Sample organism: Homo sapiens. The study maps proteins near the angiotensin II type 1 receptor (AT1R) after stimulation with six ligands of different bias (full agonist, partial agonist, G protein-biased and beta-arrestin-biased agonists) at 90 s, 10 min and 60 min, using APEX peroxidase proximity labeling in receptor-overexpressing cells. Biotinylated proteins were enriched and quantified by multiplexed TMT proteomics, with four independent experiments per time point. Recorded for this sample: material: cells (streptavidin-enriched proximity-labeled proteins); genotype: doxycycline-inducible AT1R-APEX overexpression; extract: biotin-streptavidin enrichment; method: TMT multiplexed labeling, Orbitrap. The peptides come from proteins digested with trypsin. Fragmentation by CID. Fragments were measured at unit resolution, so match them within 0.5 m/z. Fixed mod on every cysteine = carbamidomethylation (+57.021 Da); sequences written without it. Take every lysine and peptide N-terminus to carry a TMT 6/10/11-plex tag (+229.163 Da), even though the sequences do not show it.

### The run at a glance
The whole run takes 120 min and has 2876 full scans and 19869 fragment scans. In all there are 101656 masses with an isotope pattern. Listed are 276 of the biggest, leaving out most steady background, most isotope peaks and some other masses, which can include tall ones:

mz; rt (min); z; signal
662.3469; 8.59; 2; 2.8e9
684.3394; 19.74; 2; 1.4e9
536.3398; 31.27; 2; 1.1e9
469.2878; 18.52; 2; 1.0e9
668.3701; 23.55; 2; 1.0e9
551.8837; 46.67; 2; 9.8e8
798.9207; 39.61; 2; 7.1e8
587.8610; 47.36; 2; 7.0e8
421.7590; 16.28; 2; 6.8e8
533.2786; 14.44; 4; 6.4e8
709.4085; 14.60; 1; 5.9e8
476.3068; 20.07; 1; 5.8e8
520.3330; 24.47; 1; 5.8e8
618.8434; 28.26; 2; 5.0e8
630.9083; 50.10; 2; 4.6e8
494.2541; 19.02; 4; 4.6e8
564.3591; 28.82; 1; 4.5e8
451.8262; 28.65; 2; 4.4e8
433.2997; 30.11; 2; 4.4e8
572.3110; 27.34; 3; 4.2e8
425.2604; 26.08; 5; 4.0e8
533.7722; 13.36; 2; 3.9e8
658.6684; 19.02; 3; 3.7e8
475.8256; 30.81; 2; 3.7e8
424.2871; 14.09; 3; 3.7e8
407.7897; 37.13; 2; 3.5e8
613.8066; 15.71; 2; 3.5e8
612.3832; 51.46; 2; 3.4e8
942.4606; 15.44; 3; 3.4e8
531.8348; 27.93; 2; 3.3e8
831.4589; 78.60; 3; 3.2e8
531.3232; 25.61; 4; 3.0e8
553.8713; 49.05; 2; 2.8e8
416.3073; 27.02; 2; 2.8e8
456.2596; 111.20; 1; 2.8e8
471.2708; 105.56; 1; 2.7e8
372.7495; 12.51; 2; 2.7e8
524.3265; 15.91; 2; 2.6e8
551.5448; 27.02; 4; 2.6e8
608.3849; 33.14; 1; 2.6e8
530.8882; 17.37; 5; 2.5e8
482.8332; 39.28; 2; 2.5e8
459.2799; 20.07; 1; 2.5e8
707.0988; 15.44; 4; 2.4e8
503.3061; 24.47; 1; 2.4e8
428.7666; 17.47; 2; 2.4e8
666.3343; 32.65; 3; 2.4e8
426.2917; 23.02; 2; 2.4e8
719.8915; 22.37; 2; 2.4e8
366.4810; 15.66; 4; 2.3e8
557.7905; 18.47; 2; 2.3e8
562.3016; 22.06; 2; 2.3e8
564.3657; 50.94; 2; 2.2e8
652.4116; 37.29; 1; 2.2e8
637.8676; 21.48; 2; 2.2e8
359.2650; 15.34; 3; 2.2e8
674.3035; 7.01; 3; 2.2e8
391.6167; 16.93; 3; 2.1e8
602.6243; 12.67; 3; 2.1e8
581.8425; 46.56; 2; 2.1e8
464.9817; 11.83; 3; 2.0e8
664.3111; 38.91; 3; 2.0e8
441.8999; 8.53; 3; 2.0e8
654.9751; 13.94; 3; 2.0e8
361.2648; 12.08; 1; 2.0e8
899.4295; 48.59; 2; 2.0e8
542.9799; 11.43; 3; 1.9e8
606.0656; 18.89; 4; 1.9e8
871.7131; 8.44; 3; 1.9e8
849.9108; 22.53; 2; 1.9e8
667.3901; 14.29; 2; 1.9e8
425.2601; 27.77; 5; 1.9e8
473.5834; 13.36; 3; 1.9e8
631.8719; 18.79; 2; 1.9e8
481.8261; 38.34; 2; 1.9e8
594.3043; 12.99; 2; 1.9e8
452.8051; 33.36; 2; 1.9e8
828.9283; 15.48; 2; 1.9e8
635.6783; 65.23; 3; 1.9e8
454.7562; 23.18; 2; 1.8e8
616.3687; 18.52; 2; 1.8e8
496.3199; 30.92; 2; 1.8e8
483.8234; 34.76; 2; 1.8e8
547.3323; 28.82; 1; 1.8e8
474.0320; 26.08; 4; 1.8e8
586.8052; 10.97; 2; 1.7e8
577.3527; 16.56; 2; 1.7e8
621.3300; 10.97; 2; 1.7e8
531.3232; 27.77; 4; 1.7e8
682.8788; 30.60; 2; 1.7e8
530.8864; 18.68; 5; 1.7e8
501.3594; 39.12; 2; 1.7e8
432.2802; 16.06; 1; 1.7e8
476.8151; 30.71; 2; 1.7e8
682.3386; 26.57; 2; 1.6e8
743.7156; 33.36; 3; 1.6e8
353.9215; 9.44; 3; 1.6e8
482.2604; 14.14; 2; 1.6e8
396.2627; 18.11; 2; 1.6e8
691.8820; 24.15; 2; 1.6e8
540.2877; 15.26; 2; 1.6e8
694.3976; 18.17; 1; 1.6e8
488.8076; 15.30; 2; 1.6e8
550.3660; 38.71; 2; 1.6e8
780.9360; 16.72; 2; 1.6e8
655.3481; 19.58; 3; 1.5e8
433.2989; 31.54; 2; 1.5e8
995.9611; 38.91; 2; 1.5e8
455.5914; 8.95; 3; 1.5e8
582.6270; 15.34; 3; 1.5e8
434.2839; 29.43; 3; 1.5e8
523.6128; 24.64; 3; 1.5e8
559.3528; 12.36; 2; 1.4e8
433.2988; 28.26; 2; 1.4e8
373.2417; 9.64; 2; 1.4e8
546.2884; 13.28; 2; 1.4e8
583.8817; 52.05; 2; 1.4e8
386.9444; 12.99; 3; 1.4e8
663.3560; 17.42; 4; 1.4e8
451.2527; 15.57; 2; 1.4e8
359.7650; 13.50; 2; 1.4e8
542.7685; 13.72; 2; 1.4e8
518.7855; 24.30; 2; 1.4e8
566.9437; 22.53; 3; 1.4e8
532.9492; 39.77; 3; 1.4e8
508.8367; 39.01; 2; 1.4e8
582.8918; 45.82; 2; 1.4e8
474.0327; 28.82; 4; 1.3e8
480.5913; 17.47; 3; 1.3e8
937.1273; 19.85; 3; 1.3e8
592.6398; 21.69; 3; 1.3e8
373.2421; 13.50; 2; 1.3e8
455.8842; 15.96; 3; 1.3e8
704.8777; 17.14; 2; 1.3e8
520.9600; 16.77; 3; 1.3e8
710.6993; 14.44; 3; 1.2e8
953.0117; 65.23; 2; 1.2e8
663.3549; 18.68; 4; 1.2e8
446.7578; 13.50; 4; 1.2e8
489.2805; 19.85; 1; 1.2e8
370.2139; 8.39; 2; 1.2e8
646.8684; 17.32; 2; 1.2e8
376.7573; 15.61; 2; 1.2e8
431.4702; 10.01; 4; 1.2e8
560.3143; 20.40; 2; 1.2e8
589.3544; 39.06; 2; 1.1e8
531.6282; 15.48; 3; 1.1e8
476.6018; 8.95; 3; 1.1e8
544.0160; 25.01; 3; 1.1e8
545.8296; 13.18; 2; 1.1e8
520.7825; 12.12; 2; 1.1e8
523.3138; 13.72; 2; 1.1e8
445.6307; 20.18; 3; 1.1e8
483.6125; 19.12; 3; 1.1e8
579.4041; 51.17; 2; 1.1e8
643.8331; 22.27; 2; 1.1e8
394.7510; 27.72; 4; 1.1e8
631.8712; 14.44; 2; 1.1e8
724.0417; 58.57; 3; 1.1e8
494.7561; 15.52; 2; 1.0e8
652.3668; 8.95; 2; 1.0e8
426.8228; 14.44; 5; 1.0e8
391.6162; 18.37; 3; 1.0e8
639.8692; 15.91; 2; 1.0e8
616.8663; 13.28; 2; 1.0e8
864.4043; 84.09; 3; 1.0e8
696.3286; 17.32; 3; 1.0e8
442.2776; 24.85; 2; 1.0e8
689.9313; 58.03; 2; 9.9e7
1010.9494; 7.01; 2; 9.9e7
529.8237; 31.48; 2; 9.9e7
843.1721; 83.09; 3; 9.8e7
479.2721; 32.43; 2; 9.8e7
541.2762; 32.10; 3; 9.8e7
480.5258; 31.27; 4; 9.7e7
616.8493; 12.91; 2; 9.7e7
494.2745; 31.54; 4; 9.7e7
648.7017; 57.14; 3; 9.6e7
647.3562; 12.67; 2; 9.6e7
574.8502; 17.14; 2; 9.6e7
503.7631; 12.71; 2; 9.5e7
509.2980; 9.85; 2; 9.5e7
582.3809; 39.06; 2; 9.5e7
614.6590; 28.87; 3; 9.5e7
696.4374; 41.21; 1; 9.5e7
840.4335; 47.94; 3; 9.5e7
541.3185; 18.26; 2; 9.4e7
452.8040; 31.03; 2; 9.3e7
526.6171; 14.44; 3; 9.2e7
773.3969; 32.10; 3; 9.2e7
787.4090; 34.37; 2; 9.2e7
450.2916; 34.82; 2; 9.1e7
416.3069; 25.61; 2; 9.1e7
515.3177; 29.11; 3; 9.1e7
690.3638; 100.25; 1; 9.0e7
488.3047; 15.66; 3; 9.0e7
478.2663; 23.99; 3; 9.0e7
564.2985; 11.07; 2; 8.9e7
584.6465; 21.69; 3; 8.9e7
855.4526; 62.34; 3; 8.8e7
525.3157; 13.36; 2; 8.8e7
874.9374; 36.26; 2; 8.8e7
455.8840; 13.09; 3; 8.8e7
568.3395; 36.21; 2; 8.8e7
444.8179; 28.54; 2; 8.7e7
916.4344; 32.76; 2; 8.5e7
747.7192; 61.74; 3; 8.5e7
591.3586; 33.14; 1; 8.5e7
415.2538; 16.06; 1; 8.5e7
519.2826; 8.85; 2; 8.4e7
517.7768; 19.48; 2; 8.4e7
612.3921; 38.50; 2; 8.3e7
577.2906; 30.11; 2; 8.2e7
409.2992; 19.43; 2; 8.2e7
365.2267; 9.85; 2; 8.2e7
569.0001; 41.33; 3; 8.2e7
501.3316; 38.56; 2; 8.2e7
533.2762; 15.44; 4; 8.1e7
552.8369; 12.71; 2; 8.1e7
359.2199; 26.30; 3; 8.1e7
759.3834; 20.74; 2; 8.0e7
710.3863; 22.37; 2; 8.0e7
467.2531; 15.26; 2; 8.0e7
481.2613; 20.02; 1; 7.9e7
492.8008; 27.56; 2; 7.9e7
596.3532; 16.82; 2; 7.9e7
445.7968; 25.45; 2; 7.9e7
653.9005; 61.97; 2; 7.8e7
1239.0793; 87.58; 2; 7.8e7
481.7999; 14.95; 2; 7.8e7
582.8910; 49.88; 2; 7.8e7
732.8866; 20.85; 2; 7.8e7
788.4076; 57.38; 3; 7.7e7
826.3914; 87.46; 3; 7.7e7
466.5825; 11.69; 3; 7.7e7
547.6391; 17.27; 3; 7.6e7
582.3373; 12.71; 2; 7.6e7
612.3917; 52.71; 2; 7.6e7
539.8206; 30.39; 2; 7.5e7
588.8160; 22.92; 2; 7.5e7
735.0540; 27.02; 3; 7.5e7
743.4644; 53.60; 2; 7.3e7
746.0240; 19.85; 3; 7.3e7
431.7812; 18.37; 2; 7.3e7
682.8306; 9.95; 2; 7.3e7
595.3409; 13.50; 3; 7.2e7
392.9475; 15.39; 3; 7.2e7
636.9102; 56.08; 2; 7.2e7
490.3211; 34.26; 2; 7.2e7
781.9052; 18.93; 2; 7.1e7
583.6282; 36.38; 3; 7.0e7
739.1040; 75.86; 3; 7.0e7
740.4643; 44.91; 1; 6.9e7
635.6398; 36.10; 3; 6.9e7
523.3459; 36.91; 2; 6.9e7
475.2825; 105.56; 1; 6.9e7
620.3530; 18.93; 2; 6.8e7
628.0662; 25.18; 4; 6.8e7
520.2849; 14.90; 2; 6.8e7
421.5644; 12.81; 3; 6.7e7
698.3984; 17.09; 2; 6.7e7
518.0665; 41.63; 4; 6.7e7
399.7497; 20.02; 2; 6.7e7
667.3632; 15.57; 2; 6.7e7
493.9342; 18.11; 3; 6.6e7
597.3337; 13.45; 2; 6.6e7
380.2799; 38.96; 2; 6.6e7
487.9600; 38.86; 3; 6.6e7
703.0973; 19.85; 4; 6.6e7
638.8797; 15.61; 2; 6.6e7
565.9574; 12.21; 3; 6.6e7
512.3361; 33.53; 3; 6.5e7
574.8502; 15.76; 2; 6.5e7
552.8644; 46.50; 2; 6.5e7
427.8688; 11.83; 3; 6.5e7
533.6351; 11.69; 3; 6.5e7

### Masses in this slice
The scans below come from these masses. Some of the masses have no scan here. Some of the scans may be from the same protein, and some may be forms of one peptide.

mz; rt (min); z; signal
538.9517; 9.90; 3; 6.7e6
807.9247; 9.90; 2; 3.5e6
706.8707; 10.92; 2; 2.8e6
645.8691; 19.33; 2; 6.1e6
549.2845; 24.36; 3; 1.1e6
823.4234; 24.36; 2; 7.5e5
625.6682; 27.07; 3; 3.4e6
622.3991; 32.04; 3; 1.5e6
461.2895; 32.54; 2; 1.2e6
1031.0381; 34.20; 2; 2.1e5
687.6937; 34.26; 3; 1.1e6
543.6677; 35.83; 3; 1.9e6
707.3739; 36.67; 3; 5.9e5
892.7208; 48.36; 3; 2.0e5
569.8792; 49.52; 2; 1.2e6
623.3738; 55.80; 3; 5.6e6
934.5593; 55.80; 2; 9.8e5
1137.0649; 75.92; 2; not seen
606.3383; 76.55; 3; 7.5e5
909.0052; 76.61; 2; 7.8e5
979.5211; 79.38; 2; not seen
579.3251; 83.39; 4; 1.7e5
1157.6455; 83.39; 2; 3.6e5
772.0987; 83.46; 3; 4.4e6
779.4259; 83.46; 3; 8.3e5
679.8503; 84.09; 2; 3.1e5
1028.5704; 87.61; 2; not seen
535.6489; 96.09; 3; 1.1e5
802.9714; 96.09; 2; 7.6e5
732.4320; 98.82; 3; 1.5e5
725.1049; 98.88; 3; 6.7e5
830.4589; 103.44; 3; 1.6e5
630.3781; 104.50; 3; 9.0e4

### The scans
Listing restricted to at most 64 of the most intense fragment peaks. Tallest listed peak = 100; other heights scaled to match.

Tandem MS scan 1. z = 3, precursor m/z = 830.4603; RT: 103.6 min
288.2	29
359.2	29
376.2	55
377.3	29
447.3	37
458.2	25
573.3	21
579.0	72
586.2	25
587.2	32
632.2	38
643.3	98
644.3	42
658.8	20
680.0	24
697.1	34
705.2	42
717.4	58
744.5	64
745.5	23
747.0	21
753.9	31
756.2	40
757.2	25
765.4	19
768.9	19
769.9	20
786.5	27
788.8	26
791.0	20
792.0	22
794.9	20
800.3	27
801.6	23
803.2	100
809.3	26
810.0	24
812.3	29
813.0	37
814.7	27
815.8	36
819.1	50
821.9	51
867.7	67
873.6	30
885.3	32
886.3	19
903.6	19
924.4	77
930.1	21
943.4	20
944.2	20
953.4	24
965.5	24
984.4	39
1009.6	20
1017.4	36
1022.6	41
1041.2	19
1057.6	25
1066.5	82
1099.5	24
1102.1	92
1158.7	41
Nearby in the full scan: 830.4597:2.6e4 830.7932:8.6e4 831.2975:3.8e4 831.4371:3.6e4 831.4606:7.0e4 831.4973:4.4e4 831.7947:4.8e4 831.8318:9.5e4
Fragment annotation:
288.2 → y2 +LR
359.2 → y3 +A
458.2 → y4 +V
586.2 → y5 +Q
643.3 → y6 +G
756.2 → y7 +L
885.3 → y8 +E
984.4 → y9 +V
717.4 → y13++
573.3 → b3 +FPV
943.4 → b6 +QLE
680.0 → b10++
803.2 → b12++ +FV
867.7 → b13++ +E
924.4 → b14++ +L
1066.5 → b17++ +GQV
1102.1 → b18++ +A
744.5 → b11-H2O++
644.3 → y6 13C
757.2 → y7 13C
886.3 → y8 13C
Top hit: FPVQLENVDSFVELGQVALR (0.99)
Source protein: Nicastrin (NCSTN, Q92542)

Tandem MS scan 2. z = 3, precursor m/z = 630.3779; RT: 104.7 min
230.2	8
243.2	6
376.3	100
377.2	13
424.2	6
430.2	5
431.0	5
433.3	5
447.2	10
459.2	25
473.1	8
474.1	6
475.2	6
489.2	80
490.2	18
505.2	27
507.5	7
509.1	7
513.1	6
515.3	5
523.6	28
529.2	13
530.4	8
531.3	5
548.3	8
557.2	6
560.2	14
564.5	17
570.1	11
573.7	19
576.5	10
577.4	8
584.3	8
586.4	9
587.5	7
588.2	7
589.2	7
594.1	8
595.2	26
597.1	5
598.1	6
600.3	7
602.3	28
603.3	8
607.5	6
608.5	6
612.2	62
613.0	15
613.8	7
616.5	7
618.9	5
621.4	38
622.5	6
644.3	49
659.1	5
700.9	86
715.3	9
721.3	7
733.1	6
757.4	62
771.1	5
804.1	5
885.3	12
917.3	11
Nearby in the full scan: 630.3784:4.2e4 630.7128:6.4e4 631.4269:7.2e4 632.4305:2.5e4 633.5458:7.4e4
Fragment annotation:
376.3 → y1 +K
489.2 → y2 +L
602.3 → y3 +I
715.3 → y4 +L
804.1 → b4
917.3 → b5 +L
459.2 → b5++
523.6 → b6++ +E
644.3 → b8++ +QL
700.9 → b9++ +I
757.4 → b10++ +L
584.3 → y3-H2O
377.2 → y1 13C
490.2 → y2 13C
603.3 → y3 13C
Top hit: TFYYLEQLILK (0.95)
Source protein: 60S ribosomal export protein NMD3 (NMD3, Q96D46)

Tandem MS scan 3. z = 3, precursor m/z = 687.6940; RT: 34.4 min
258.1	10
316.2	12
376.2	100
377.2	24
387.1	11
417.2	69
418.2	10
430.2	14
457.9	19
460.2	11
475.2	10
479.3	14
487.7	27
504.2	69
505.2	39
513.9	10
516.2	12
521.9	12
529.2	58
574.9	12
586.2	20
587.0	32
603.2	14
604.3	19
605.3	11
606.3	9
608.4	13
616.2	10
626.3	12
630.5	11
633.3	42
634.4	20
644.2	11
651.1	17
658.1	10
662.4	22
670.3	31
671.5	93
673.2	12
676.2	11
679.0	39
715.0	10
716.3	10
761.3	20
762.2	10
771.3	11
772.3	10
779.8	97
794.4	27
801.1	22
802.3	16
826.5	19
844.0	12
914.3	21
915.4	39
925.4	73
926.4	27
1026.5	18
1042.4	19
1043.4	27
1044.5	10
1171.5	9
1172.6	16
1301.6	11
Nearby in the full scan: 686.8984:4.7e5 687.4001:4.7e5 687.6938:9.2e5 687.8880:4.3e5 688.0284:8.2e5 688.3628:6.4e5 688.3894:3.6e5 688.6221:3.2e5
Fragment annotation:
376.2 → y1 +K
504.2 → y2 +Q
633.3 → y3 +E
761.3 → y4 +Q
673.2 → b3 +WEQ
914.3 → b5 +QL
1042.4 → b6 +Q
521.9 → b6++
1171.5 → b7 +E
586.2 → b7++
715.0 → b9++ +EQ
779.8 → b10++ +E
616.2 → y3-NH3
377.2 → y1 13C
634.4 → y3 13C
762.2 → y4 13C
Top hit: WEQQLQEEQEQK (0.99)
Source protein: LIM domain only protein 7 (LMO7, Q8WWI1)

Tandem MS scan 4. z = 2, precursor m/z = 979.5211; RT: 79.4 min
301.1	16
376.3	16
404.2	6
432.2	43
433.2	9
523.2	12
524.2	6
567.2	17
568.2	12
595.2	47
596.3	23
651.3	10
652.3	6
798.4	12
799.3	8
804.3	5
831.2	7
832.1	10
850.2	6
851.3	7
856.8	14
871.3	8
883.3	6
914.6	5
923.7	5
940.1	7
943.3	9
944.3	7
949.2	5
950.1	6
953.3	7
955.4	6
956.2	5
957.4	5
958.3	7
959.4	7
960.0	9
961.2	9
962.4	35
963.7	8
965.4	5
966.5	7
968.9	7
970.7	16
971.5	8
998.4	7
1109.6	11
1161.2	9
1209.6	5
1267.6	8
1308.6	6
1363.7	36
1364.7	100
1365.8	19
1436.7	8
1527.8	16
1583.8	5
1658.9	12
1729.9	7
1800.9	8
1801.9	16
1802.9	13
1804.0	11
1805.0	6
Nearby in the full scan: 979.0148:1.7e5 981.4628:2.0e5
Fragment annotation:
376.3 → y1 +K
523.2 → y2 +F
651.3 → y3 +Q
798.4 → y4 +F
961.2 → y5 +Y
1209.6 → y7 +TF
1363.7 → y9 +PG
301.1 → b1 +A
432.2 → b2 +M
595.2 → b3 +Y
850.2 → b6 +PGT
943.3 → y5-H2O
832.1 → b6-H2O
404.2 → a2
567.2 → a3
970.7 → p-H2O++
433.2 → b2 13C
596.3 → b3 13C
799.3 → y4 13C
Top hit: AMYPGTFYFQFK (0.99)
Source protein: DNA dC->dU-editing enzyme APOBEC-3C (APOBEC3C, Q9NRW3)

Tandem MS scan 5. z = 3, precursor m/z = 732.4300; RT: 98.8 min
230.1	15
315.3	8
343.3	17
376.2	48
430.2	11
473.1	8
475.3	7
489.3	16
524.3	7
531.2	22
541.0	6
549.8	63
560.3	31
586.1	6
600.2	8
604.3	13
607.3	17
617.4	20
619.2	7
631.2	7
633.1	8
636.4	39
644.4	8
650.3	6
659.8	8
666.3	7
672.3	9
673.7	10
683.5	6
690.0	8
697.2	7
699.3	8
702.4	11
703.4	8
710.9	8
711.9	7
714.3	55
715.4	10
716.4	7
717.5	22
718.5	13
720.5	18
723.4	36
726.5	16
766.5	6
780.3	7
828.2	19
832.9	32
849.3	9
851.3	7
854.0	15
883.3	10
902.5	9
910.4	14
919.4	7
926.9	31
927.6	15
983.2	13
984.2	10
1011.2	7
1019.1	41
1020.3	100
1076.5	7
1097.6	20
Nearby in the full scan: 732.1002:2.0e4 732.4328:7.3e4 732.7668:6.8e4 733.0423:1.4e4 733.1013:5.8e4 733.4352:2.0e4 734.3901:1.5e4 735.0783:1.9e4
Fragment annotation: -
Top hit: unidentified

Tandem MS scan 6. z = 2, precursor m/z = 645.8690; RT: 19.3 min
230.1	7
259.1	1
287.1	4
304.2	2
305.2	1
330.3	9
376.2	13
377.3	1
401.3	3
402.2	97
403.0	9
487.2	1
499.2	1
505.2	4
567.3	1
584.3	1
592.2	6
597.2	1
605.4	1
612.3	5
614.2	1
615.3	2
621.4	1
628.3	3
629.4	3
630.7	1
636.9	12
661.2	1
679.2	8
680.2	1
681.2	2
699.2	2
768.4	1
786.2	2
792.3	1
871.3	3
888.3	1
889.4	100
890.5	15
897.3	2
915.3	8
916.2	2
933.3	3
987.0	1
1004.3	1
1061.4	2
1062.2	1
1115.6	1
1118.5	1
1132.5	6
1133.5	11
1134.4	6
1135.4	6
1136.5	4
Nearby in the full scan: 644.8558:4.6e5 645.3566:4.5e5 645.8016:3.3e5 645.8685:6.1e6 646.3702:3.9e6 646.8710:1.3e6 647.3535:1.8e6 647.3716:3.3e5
Fragment annotation:
376.2 → y1 +K
505.2 → y2 +E
592.2 → y3 +S
679.2 → y4 +S
889.4 → y6 +PL
287.1 → b1 +G
402.2 → b2 +D
612.3 → b4 +PL
915.3 → b7 +SSE
871.3 → y6-H2O
636.9 → p-H2O++
377.3 → y1 13C
403.0 → b2 13C
680.2 → y4 13C
890.5 → y6 13C
916.2 → b7 13C
Top hit: GDPLSSEK (0.99)
Source protein: G protein-regulated inducer of neurite outgrowth 1 (GPRIN1, Q7Z2K8)

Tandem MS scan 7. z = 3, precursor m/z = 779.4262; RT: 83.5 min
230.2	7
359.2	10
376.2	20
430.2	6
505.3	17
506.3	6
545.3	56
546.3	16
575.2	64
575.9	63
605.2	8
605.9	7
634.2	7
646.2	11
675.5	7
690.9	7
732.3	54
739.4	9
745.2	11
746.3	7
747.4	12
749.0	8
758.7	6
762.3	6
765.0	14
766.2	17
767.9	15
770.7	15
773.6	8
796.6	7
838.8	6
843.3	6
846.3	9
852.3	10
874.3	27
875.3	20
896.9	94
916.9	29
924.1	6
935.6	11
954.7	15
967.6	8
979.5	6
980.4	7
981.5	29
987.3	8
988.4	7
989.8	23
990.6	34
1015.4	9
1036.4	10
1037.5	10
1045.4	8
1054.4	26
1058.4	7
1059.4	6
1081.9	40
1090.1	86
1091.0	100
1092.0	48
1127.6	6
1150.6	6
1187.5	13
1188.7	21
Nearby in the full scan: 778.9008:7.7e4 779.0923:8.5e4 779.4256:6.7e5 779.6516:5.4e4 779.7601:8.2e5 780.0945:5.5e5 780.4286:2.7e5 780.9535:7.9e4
Fragment annotation: -
Top hit: no confident match

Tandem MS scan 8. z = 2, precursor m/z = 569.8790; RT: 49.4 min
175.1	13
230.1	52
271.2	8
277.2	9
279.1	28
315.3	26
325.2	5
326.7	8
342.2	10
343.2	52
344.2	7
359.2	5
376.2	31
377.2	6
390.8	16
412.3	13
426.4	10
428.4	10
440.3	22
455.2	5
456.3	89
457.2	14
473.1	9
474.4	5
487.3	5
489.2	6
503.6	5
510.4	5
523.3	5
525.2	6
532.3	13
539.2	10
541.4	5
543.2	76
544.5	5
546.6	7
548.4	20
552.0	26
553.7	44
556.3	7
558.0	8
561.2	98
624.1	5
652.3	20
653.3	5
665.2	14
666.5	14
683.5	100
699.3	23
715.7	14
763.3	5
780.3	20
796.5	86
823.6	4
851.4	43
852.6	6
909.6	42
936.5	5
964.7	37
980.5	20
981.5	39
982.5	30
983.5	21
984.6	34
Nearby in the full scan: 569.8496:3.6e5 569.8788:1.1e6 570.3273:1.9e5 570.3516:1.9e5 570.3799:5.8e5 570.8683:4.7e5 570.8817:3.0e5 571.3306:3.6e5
Fragment annotation:
175.1 → y1 +R
359.2 → y3 +AI
487.3 → y4 +Q
683.5 → y6 +PV
796.5 → y7 +L
343.2 → b1 +I
456.3 → b2 +L
652.3 → b4 +PV
780.3 → b5 +Q
851.4 → b6 +A
964.7 → b7 +I
271.2 → y2-NH3
763.3 → b5-NH3
315.3 → a1
428.4 → a2
525.2 → a3
823.6 → a6
342.2 → y3-NH3 or y6++
561.2 → p-H2O++
457.2 → b2 13C
653.3 → b4 13C
852.6 → b6 13C
Top hit: ILPVQAIR (0.99)
Source protein: 1-phosphatidylinositol 4,5-bisphosphate phosphodiesterase beta-1 (PLCB1, Q9NQ66)

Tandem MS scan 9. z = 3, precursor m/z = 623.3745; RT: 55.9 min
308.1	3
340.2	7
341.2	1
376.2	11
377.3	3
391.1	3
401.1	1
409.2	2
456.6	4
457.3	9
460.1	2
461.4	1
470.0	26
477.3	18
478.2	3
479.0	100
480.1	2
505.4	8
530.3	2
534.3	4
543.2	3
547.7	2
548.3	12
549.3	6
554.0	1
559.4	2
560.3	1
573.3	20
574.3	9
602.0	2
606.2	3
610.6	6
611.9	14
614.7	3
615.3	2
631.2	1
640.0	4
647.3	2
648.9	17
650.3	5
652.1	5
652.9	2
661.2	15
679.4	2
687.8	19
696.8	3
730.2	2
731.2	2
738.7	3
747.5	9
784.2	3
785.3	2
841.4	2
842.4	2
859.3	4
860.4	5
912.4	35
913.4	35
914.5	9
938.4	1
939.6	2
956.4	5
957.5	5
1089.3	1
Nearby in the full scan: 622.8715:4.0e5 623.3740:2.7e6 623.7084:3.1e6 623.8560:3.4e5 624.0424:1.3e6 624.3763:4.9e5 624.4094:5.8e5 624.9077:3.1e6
Fragment annotation:
376.2 → y1 +K
477.3 → y2 +T
548.3 → y3 +A
859.3 → y6 +PLT
956.4 → y7 +P
479.0 → y7++
573.3 → b3 +MVI
784.2 → b5 +PN
912.4 → b6 +Q
505.4 → b7++ +P
610.6 → b9++ +PL
661.2 → b10++ +T
470.0 → y7-H2O++
687.8 → b11-H2O++ or b11-NH3++
377.3 → y1 13C
478.2 → y2 13C
549.3 → y3 13C
574.3 → b3 13C
Top hit: MVIPNQPPLTATK (0.99)
Source protein: Lipoma-preferred partner (LPP, Q93052)

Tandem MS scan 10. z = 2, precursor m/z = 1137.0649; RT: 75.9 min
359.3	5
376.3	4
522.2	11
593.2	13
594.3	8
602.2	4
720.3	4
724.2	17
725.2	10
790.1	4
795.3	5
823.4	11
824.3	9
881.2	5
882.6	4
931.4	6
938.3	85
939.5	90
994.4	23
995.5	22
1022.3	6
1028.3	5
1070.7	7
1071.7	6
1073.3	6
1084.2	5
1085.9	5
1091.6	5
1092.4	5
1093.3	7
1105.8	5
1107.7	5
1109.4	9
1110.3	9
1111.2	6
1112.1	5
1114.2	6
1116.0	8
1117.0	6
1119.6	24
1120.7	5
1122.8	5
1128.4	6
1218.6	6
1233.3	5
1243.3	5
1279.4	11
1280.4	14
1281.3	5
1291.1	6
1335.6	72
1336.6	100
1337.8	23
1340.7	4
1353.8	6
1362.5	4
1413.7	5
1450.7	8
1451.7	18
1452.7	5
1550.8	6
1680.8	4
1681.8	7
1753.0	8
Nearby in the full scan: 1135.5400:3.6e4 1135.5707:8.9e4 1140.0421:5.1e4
Fragment annotation:
994.4 → y8
1109.4 → y9 +D
1335.6 → y11 +PE
1450.7 → y12 +D
1680.8 → y14 +MV
522.2 → b2 +EY
593.2 → b3 +A
724.2 → b4 +M
823.4 → b5 +V
938.3 → b6 +D
1279.4 → b9 +PED
1091.6 → y9-H2O
795.3 → a5
725.2 → b4 13C
Top hit: EYAMVDPEDISITELYR (0.99)
Source protein: Dedicator of cytokinesis protein 4 (DOCK4, Q8N1I0)

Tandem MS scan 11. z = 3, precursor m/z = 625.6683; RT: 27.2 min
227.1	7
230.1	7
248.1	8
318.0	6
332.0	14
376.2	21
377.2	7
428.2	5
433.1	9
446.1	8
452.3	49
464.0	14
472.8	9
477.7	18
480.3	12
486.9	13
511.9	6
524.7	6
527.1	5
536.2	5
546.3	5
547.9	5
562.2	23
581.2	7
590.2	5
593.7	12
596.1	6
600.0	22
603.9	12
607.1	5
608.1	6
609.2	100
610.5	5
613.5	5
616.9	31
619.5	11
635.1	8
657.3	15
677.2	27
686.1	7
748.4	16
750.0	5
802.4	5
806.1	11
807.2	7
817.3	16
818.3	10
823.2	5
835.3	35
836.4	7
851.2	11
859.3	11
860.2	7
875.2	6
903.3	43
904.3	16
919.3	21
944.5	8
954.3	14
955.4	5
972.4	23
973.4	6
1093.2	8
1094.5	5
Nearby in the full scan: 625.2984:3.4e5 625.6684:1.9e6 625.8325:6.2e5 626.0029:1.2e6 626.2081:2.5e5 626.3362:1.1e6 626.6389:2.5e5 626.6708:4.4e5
Fragment annotation:
376.2 → y1 +K
562.2 → y3 +GE
677.2 → y4 +D
903.3 → y6 +PE
452.3 → y6++
635.1 → b3 +EYI
748.4 → b4 +L
835.3 → b5 +S
972.4 → b6 +H
486.9 → b6++
600.0 → b8++ +PE
657.3 → b9++ +D
817.3 → b5-H2O
477.7 → b6-H2O++
619.5 → p-H2O+++
377.2 → y1 13C
818.3 → b5-H2O 13C
836.4 → b5 13C
904.3 → y6 13C
973.4 → b6 13C
Top hit: EYILSHPEDGEK (0.99)
Source protein: Dedicator of cytokinesis protein 4 (DOCK4, Q8N1I0)

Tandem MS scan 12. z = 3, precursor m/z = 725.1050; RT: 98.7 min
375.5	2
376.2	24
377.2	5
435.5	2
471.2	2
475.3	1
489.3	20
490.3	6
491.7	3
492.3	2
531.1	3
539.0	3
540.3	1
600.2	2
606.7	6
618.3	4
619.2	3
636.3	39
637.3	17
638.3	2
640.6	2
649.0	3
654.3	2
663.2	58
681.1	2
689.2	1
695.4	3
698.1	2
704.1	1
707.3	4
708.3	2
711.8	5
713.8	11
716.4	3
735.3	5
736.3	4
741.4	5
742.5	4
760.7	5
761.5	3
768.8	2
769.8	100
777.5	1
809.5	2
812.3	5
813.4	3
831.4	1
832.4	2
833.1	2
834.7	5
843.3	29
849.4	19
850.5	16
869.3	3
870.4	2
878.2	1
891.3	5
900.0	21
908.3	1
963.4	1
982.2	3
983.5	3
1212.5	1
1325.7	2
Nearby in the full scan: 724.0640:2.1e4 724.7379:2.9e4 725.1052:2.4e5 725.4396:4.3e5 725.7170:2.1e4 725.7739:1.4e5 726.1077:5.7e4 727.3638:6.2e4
Fragment annotation:
376.2 → y1 +K
489.3 → y2 +L
636.3 → y3 +F
735.3 → y4 +V
849.4 → y5 +N
531.1 → b3 +LST
741.4 → b5 +PI
812.3 → b6 +A
869.3 → b7 +G
491.7 → b8++ +L
663.2 → b11++ +DNI
769.8 → b13++ +NV
843.3 → b14++ +F
900.0 → b15++ +L
377.2 → y1 13C
490.3 → y2 13C
637.3 → y3 13C
813.4 → b6 13C
Top hit: LSTPIAGLDNINVFLK (0.99)
Source protein: LIM domain only protein 7 (LMO7, Q8WWI1)

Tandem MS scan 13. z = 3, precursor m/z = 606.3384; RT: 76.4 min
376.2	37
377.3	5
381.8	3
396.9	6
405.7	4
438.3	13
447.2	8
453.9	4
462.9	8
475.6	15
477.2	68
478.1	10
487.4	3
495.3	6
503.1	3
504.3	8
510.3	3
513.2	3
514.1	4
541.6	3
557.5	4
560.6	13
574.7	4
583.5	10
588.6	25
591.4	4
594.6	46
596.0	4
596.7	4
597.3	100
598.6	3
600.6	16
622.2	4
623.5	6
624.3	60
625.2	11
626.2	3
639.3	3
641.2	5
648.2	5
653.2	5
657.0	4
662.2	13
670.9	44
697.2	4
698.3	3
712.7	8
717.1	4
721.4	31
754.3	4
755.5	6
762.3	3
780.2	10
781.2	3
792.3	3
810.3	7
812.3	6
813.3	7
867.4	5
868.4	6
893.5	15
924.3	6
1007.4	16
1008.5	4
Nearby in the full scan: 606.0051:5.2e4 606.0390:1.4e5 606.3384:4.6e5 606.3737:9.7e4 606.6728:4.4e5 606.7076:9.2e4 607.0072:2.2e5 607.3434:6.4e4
Fragment annotation:
376.2 → y1 +K
477.2 → y2 +T
624.3 → y3 +F
810.3 → y4 +W
924.3 → y5 +N
462.9 → y5++
622.2 → b4
780.2 → b6 +GT
893.5 → b7 +L
1007.4 → b8 +N
597.3 → b9++ +W
670.9 → b10++ +F
721.4 → b11++ +T
438.3 → b7-H2O++
600.6 → p-H2O+++
377.3 → y1 13C
478.1 → y2 13C
625.2 → y3 13C
781.2 → b6 13C
1008.5 → b8 13C
Top hit: SSAFGTLNWFTK (0.99)
Source protein: Anoctamin-6 (ANO6, Q4KMQ2)

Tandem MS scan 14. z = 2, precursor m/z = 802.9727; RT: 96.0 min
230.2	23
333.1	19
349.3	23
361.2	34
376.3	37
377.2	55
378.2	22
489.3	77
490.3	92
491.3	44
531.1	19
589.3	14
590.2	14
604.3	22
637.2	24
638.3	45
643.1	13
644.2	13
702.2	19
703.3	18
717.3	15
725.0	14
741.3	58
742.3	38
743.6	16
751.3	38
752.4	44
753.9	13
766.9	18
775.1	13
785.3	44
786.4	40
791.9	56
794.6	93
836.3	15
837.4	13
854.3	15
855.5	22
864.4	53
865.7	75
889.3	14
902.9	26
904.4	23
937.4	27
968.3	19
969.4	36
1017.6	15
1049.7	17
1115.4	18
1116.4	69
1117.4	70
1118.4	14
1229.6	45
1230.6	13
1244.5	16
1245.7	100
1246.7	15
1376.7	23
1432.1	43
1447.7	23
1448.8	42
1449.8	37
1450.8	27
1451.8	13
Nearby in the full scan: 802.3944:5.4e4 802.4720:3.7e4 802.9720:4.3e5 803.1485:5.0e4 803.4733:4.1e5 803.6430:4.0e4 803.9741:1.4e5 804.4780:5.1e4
Fragment annotation:
531.1 → y4
644.2 → y5 +L
741.3 → y6 +P
854.3 → y7 +L
968.3 → y8 +N
1115.4 → y9 +F
377.2 → b1 +F
490.3 → b2 +L
637.2 → b3 +F
751.3 → b4 +N
864.4 → b5 +L
349.3 → a1
Top hit: FLFNLPLNIER (0.90)
Source protein: Exocyst complex component 2 (EXOC2, Q96KP1)

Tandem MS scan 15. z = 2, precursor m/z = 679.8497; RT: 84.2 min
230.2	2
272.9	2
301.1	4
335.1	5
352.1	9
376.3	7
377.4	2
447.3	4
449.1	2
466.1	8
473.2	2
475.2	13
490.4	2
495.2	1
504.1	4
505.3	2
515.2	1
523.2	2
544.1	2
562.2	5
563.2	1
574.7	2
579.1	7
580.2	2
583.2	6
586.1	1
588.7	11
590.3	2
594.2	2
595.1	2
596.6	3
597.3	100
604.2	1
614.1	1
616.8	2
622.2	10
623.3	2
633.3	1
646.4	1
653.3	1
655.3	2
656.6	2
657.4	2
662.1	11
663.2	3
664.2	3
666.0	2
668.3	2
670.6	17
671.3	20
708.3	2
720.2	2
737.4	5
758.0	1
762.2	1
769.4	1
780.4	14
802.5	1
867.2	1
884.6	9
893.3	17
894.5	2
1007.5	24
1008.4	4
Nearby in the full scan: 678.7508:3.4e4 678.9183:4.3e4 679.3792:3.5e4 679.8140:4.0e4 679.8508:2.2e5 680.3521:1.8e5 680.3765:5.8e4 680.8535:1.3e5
Compared with scan 13, the neutral mass is about 458.31 Da lighter. Recurring here: scan 13's b4, b6, b7 and b8. Moved by the same mass: that scan's y4 to 352.1 (y2 here), y5 to 466.1 (y3 here).
Fragment annotation:
352.1 → y2 +WF
466.1 → y3 +N
579.1 → y4 +L
737.4 → y6 +GT
884.6 → y7 +F
475.2 → b3 +SSA
622.2 → b4 +F
780.4 → b6 +GT
893.3 → b7 +L
1007.5 → b8 +N
335.1 → y2-NH3
449.1 → y3-NH3
562.2 → y4-NH3
376.3 → a2
447.3 → a3
670.6 → p-H2O++
563.2 → y4-NH3 13C
580.2 → y4 13C
623.3 → b4 13C
894.5 → b7 13C
1008.4 → b8 13C
Top hit: SSAFGTLNWF (0.98)
Source protein: Anoctamin-6 (ANO6, Q4KMQ2)

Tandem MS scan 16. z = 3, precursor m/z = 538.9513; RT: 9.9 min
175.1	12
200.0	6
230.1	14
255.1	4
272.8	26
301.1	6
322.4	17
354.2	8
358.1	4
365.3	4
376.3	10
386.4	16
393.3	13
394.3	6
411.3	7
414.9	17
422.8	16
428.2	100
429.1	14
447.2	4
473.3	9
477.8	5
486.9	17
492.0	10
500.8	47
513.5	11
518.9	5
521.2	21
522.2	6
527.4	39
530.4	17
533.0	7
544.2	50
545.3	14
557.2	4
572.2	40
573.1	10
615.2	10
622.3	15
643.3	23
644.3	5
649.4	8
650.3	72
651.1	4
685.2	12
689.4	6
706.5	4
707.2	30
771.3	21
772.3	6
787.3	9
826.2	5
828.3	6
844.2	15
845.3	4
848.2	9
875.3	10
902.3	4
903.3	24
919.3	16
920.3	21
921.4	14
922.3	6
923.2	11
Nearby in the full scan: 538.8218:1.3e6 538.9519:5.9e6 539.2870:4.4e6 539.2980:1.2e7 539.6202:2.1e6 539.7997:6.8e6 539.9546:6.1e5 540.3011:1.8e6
Fragment annotation:
175.1 → y1 +R
447.2 → y4 +ASN
544.2 → y5 +P
615.2 → y6 +A
787.3 → y8 +N(deam)G
844.2 → y9 +G
422.8 → y9++
486.9 → y10++ +Q
473.3 → b3 +GSV
572.2 → b4 +V
643.3 → b5 +A
771.3 → b6 +Q
828.3 → b7 +G
414.9 → b7++
500.8 → b9++ +N(deam)G
358.1 → y3-H2O
826.2 → y9-H2O
477.8 → y10-H2O++
527.4 → b10-H2O++
545.3 → y5 13C
573.1 → b4 13C
644.3 → b5 13C
772.3 → b6 13C
845.3 → y9 13C
Top hit: GSVVAQGN(deam)GAPASNR (0.95)
Source protein: Adiponectin receptor protein 1 (ADIPOR1, Q96A54)

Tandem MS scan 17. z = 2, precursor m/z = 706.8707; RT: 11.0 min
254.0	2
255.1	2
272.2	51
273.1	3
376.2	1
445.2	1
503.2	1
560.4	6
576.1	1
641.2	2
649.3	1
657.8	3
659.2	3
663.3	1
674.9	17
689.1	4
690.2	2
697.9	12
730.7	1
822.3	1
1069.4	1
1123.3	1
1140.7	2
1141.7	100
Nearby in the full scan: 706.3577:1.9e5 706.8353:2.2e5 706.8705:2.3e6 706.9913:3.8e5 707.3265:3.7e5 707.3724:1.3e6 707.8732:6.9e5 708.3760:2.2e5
Fragment annotation:
272.2 → y2 +PR
1141.7 → b10
697.9 → p-H2O++
Top hit: TNPVSSGPGDPR (0.90)
Source protein: G protein-regulated inducer of neurite outgrowth 1 (GPRIN1, Q7Z2K8)

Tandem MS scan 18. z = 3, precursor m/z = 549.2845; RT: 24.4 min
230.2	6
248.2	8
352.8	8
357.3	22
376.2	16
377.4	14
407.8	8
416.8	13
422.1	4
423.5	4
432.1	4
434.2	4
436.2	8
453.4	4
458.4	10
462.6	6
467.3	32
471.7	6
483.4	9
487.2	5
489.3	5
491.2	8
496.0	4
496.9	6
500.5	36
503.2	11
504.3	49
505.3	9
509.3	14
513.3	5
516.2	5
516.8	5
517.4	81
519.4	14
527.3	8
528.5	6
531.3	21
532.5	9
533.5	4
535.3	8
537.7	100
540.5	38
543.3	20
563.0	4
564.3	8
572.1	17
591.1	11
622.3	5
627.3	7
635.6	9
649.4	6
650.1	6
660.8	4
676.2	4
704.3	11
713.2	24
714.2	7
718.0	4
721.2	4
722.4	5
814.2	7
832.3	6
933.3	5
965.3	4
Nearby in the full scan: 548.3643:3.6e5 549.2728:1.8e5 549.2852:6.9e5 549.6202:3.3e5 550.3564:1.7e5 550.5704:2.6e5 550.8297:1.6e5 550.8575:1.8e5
Fragment annotation:
487.2 → y4
713.2 → y6 +PE
357.3 → y6++
407.8 → y7++ +T
471.7 → y8++ +Q
591.1 → b3 +MTE
704.3 → b4 +I
832.3 → b5 +Q
416.8 → b5++
933.3 → b6 +T
467.3 → b6++
519.4 → y9-H2O++
458.4 → b6-H2O++
543.3 → p-H2O+++
714.2 → y6 13C
Top hit: MTEIQTPENTPR (0.90)
Source protein: Structural maintenance of chromosomes protein 4 (SMC4, Q9NTJ3)

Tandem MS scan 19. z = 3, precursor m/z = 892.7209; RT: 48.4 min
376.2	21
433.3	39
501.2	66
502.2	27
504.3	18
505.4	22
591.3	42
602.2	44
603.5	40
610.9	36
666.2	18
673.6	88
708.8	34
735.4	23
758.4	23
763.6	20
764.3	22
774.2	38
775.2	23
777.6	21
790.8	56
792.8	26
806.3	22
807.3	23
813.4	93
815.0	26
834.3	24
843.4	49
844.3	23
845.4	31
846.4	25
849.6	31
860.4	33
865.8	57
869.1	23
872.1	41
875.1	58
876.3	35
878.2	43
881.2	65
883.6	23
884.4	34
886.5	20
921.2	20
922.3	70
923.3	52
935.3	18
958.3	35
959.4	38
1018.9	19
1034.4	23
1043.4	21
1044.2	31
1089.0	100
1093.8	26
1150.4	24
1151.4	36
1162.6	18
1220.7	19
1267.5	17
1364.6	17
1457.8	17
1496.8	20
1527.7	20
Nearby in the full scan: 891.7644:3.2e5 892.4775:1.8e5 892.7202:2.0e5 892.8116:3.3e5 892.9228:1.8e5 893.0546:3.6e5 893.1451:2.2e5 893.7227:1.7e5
Fragment annotation:
501.2 → y4
602.2 → y5 +T
774.2 → y7 +GD
921.2 → y8 +F
1150.4 → y11 +GGD
935.3 → y17++
376.2 → b4++
922.3 → b6 +GN
764.3 → b11++
792.8 → b12++ +G
878.2 → y16++ or b14++
502.2 → y4 13C
775.2 → y7 13C
923.3 → b6 13C
Top hit: YDENGNPWSAYGGDFGDTPNDR (0.90)
Source protein: Beta-galactosidase (lacZ, P00722, Escherichia coli)

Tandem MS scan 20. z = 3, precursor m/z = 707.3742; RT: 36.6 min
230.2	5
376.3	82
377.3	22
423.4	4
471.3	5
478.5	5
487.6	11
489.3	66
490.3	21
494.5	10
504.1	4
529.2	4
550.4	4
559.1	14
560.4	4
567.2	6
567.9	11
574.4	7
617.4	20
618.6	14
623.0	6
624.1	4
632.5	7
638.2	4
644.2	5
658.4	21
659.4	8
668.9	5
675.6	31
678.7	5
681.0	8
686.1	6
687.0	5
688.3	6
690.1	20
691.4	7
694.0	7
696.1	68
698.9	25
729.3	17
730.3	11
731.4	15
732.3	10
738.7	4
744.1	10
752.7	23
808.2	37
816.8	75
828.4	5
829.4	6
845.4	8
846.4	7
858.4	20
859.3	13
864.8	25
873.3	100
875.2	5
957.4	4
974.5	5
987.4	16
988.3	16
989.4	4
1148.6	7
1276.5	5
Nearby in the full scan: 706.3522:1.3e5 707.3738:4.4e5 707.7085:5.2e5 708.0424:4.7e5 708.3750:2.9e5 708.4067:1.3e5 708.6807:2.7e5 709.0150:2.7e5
Fragment annotation:
376.3 → y1 +K
489.3 → y2 +L
617.4 → y3 +Q
731.4 → y4 +N
845.4 → y5 +N
567.2 → y7++ +CQ
696.1 → y9++ +EE
559.1 → b3 +LTD
658.4 → b4 +V
729.3 → b5 +A
858.4 → b6 +E
987.4 → b7 +E
494.5 → b7++
574.4 → b8++ +C
638.2 → b9++ +Q
752.7 → b11++ +NN
816.8 → b12++ +Q
873.3 → b13++ +L
471.3 → y2-H2O
828.4 → y5-NH3
377.3 → y1 13C
490.3 → y2 13C
659.4 → b4 13C
859.3 → b6 13C
Top hit: LTDVAEECQNNQLK (0.99)
Source protein: 1-phosphatidylinositol 4,5-bisphosphate phosphodiesterase beta-1 (PLCB1, Q9NQ66)

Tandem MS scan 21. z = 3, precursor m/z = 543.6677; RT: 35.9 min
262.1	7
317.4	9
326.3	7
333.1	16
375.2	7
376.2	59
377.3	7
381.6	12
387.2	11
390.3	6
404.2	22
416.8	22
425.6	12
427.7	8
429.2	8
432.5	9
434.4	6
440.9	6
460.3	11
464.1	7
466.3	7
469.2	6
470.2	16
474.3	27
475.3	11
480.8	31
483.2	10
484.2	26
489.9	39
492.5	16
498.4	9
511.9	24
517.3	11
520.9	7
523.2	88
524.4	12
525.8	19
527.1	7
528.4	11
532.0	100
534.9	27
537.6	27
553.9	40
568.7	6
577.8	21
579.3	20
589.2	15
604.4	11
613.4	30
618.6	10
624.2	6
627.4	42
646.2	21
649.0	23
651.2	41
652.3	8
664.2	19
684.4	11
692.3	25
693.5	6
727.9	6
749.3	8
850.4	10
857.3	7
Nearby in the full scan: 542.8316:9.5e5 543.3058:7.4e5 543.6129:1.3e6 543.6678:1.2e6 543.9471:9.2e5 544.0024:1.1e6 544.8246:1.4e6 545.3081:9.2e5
Fragment annotation:
376.2 → y1 +K
523.2 → y2 +F
262.1 → y2++
651.2 → y3 +Q
390.3 → y4++ +Q
440.9 → y5++ +T
469.2 → y6++ +G
525.8 → y7++ +L
466.3 → b2 +HV
579.3 → b3 +I
692.3 → b4 +L
749.3 → b5 +G
375.2 → b5++
850.4 → b6 +T
425.6 → b6++
489.9 → b7++ +Q
553.9 → b8++ +Q
627.4 → b9++ +F
416.8 → b6-H2O++
480.8 → b7-H2O++
537.6 → p-H2O+++
377.3 → y1 13C
652.3 → y3 13C
693.5 → b4 13C
Top hit: HVILGTQQFK (0.99)
Source protein: Eukaryotic translation initiation factor 3 subunit D (EIF3D, O15371)

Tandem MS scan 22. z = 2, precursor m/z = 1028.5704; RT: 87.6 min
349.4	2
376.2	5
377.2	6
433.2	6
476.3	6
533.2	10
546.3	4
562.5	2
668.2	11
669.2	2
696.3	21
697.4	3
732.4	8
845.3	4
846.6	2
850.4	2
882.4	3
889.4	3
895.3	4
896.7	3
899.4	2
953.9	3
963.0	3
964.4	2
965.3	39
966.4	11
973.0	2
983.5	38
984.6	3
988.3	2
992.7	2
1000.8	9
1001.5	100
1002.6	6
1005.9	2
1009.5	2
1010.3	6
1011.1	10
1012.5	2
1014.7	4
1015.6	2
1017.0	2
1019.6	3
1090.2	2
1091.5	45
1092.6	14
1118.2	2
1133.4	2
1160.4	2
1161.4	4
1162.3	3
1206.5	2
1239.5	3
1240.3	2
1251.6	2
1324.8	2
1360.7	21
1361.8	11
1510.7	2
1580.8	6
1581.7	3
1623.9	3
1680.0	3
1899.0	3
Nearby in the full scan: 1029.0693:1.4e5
Fragment annotation:
376.2 → y1 +K
433.2 → y2 +G
546.3 → y3 +L
732.4 → y4 +W
895.3 → y5 +Y
1091.5 → y7 +PV
1360.7 → y10 +PGD
1580.8 → y12 +GY
1680.0 → y13 +V
377.2 → b1 +F
476.3 → b2 +V
533.2 → b3 +G
696.3 → b4 +Y
850.4 → b6 +PG
965.3 → b7 +D
1510.7 → b11
1623.9 → b12 +L
1019.6 → p-H2O++
697.4 → b4 13C
966.4 → b7 13C
1092.6 → y7 13C
1361.8 → y10 13C
1581.7 → y12 13C
Top hit: FVGYPGDPVYWLGK (0.99)
Source protein: Anoctamin-6 (ANO6, Q4KMQ2)

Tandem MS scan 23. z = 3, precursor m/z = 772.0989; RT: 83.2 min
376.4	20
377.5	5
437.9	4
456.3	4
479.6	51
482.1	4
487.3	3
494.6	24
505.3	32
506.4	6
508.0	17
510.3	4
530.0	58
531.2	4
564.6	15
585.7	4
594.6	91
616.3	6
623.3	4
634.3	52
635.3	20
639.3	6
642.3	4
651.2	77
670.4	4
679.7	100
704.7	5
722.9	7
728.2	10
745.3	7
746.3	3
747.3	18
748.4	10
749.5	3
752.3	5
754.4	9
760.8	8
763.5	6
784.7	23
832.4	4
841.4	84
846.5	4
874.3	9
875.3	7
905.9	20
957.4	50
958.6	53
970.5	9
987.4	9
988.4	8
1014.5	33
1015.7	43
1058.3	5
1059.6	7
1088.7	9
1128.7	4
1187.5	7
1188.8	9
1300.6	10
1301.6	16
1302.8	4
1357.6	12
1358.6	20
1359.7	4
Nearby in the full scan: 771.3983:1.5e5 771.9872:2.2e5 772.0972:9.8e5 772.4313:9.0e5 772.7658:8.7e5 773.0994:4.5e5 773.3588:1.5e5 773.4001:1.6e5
Fragment annotation:
376.4 → y1 +K
505.3 → y2 +E
634.3 → y3 +E
747.3 → y4 +L
957.4 → y6 +PL
1014.5 → y7 +G
508.0 → y7++
564.6 → y8++ +L
745.3 → b5
874.3 → b6 +E
987.4 → b7 +L
1058.3 → b8 +A
530.0 → b8++
1187.5 → b9 +E
594.6 → b9++
1300.6 → b10 +L
651.2 → b10++
1357.6 → b11 +G
679.7 → b11++
841.4 → b14++ +PLL
905.9 → b15++ +E
616.3 → y3-H2O
728.2 → b12++ or b5-NH3
377.5 → y1 13C
506.4 → y2 13C
635.3 → y3 13C
746.3 → b5 13C
748.4 → y4 13C
875.3 → b6 13C
Top hit: EADTVELAELGPLLEEK (0.99)
Source protein: Adiponectin receptor protein 1 (ADIPOR1, Q96A54)

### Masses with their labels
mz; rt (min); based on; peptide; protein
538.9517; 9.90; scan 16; GSVVAQGN(deam)GAPASNR; ADIPOR1
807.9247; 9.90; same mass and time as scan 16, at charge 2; GSVVAQGN(deam)GAPASNR; ADIPOR1
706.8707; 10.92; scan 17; TNPVSSGPGDPR; GPRIN1
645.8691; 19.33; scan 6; GDPLSSEK; GPRIN1
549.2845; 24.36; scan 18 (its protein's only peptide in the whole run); MTEIQTPENTPR; SMC4 (rests on one peptide)
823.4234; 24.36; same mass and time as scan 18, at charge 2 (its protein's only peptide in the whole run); MTEIQTPENTPR; SMC4 (rests on one peptide)
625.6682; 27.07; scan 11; EYILSHPEDGEK; DOCK4
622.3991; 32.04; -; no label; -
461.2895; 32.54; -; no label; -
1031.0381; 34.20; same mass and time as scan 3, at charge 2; WEQQLQEEQEQK; LMO7
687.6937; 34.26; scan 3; WEQQLQEEQEQK; LMO7
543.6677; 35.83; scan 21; HVILGTQQFK; EIF3D
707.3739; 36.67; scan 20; LTDVAEECQNNQLK; PLCB1
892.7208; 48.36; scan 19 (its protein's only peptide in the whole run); YDENGNPWSAYGGDFGDTPNDR; lacZ (rests on one peptide)
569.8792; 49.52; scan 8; ILPVQAIR; PLCB1
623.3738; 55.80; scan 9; MVIPNQPPLTATK; LPP
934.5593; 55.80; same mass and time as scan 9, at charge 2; MVIPNQPPLTATK; LPP
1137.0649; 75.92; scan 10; EYAMVDPEDISITELYR; DOCK4
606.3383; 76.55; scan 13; SSAFGTLNWFTK; ANO6
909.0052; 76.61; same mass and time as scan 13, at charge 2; SSAFGTLNWFTK; ANO6
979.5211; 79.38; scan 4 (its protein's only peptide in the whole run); AMYPGTFYFQFK; APOBEC3C (rests on one peptide)
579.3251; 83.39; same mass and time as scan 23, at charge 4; EADTVELAELGPLLEEK; ADIPOR1
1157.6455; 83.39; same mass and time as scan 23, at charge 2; EADTVELAELGPLLEEK; ADIPOR1
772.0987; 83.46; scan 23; EADTVELAELGPLLEEK; ADIPOR1
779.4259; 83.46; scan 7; no label; -
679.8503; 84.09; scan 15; SSAFGTLNWF; ANO6
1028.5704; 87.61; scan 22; FVGYPGDPVYWLGK; ANO6
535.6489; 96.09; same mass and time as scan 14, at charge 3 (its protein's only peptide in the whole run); FLFNLPLNIER; EXOC2 (rests on one peptide)
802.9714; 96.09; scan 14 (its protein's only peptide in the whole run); FLFNLPLNIER; EXOC2 (rests on one peptide)
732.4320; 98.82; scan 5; no label; -
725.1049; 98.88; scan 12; LSTPIAGLDNINVFLK; LMO7
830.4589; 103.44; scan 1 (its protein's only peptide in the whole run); FPVQLENVDSFVELGQVALR; NCSTN (rests on one peptide)
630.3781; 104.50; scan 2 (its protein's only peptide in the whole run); TFYYLEQLILK; NMD3 (rests on one peptide)

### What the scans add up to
- Scans 3 and 12: 2 peptides of LIM domain only protein 7 (LMO7, Q8WWI1). These scans cover residues 115-130 and 1350-1361 of its 1683 residues.
- Scans 6 and 17: 2 peptides of G protein-regulated inducer of neurite outgrowth 1 (GPRIN1, Q7Z2K8). These scans cover residues 487-498 and 519-526 of its 1008 residues.
- Scans 8 and 20: 2 peptides of 1-phosphatidylinositol 4,5-bisphosphate phosphodiesterase beta-1 (PLCB1, Q9NQ66). These scans cover residues 761-768 and 1042-1055 of its 1216 residues.
- Scans 10 and 11: 2 peptides of Dedicator of cytokinesis protein 4 (DOCK4, Q8N1I0). These scans cover residues 166-182 and 1528-1539 of its 1966 residues.
- Scans 13, 15 and 22: 3 peptides of Anoctamin-6 (ANO6, Q4KMQ2). These scans cover residues 155-166 and 576-589 of its 910 residues.
- Scans 16 and 23: 2 peptides of Adiponectin receptor protein 1 (ADIPOR1, Q96A54). These scans cover residues 6-37 of its 375 residues.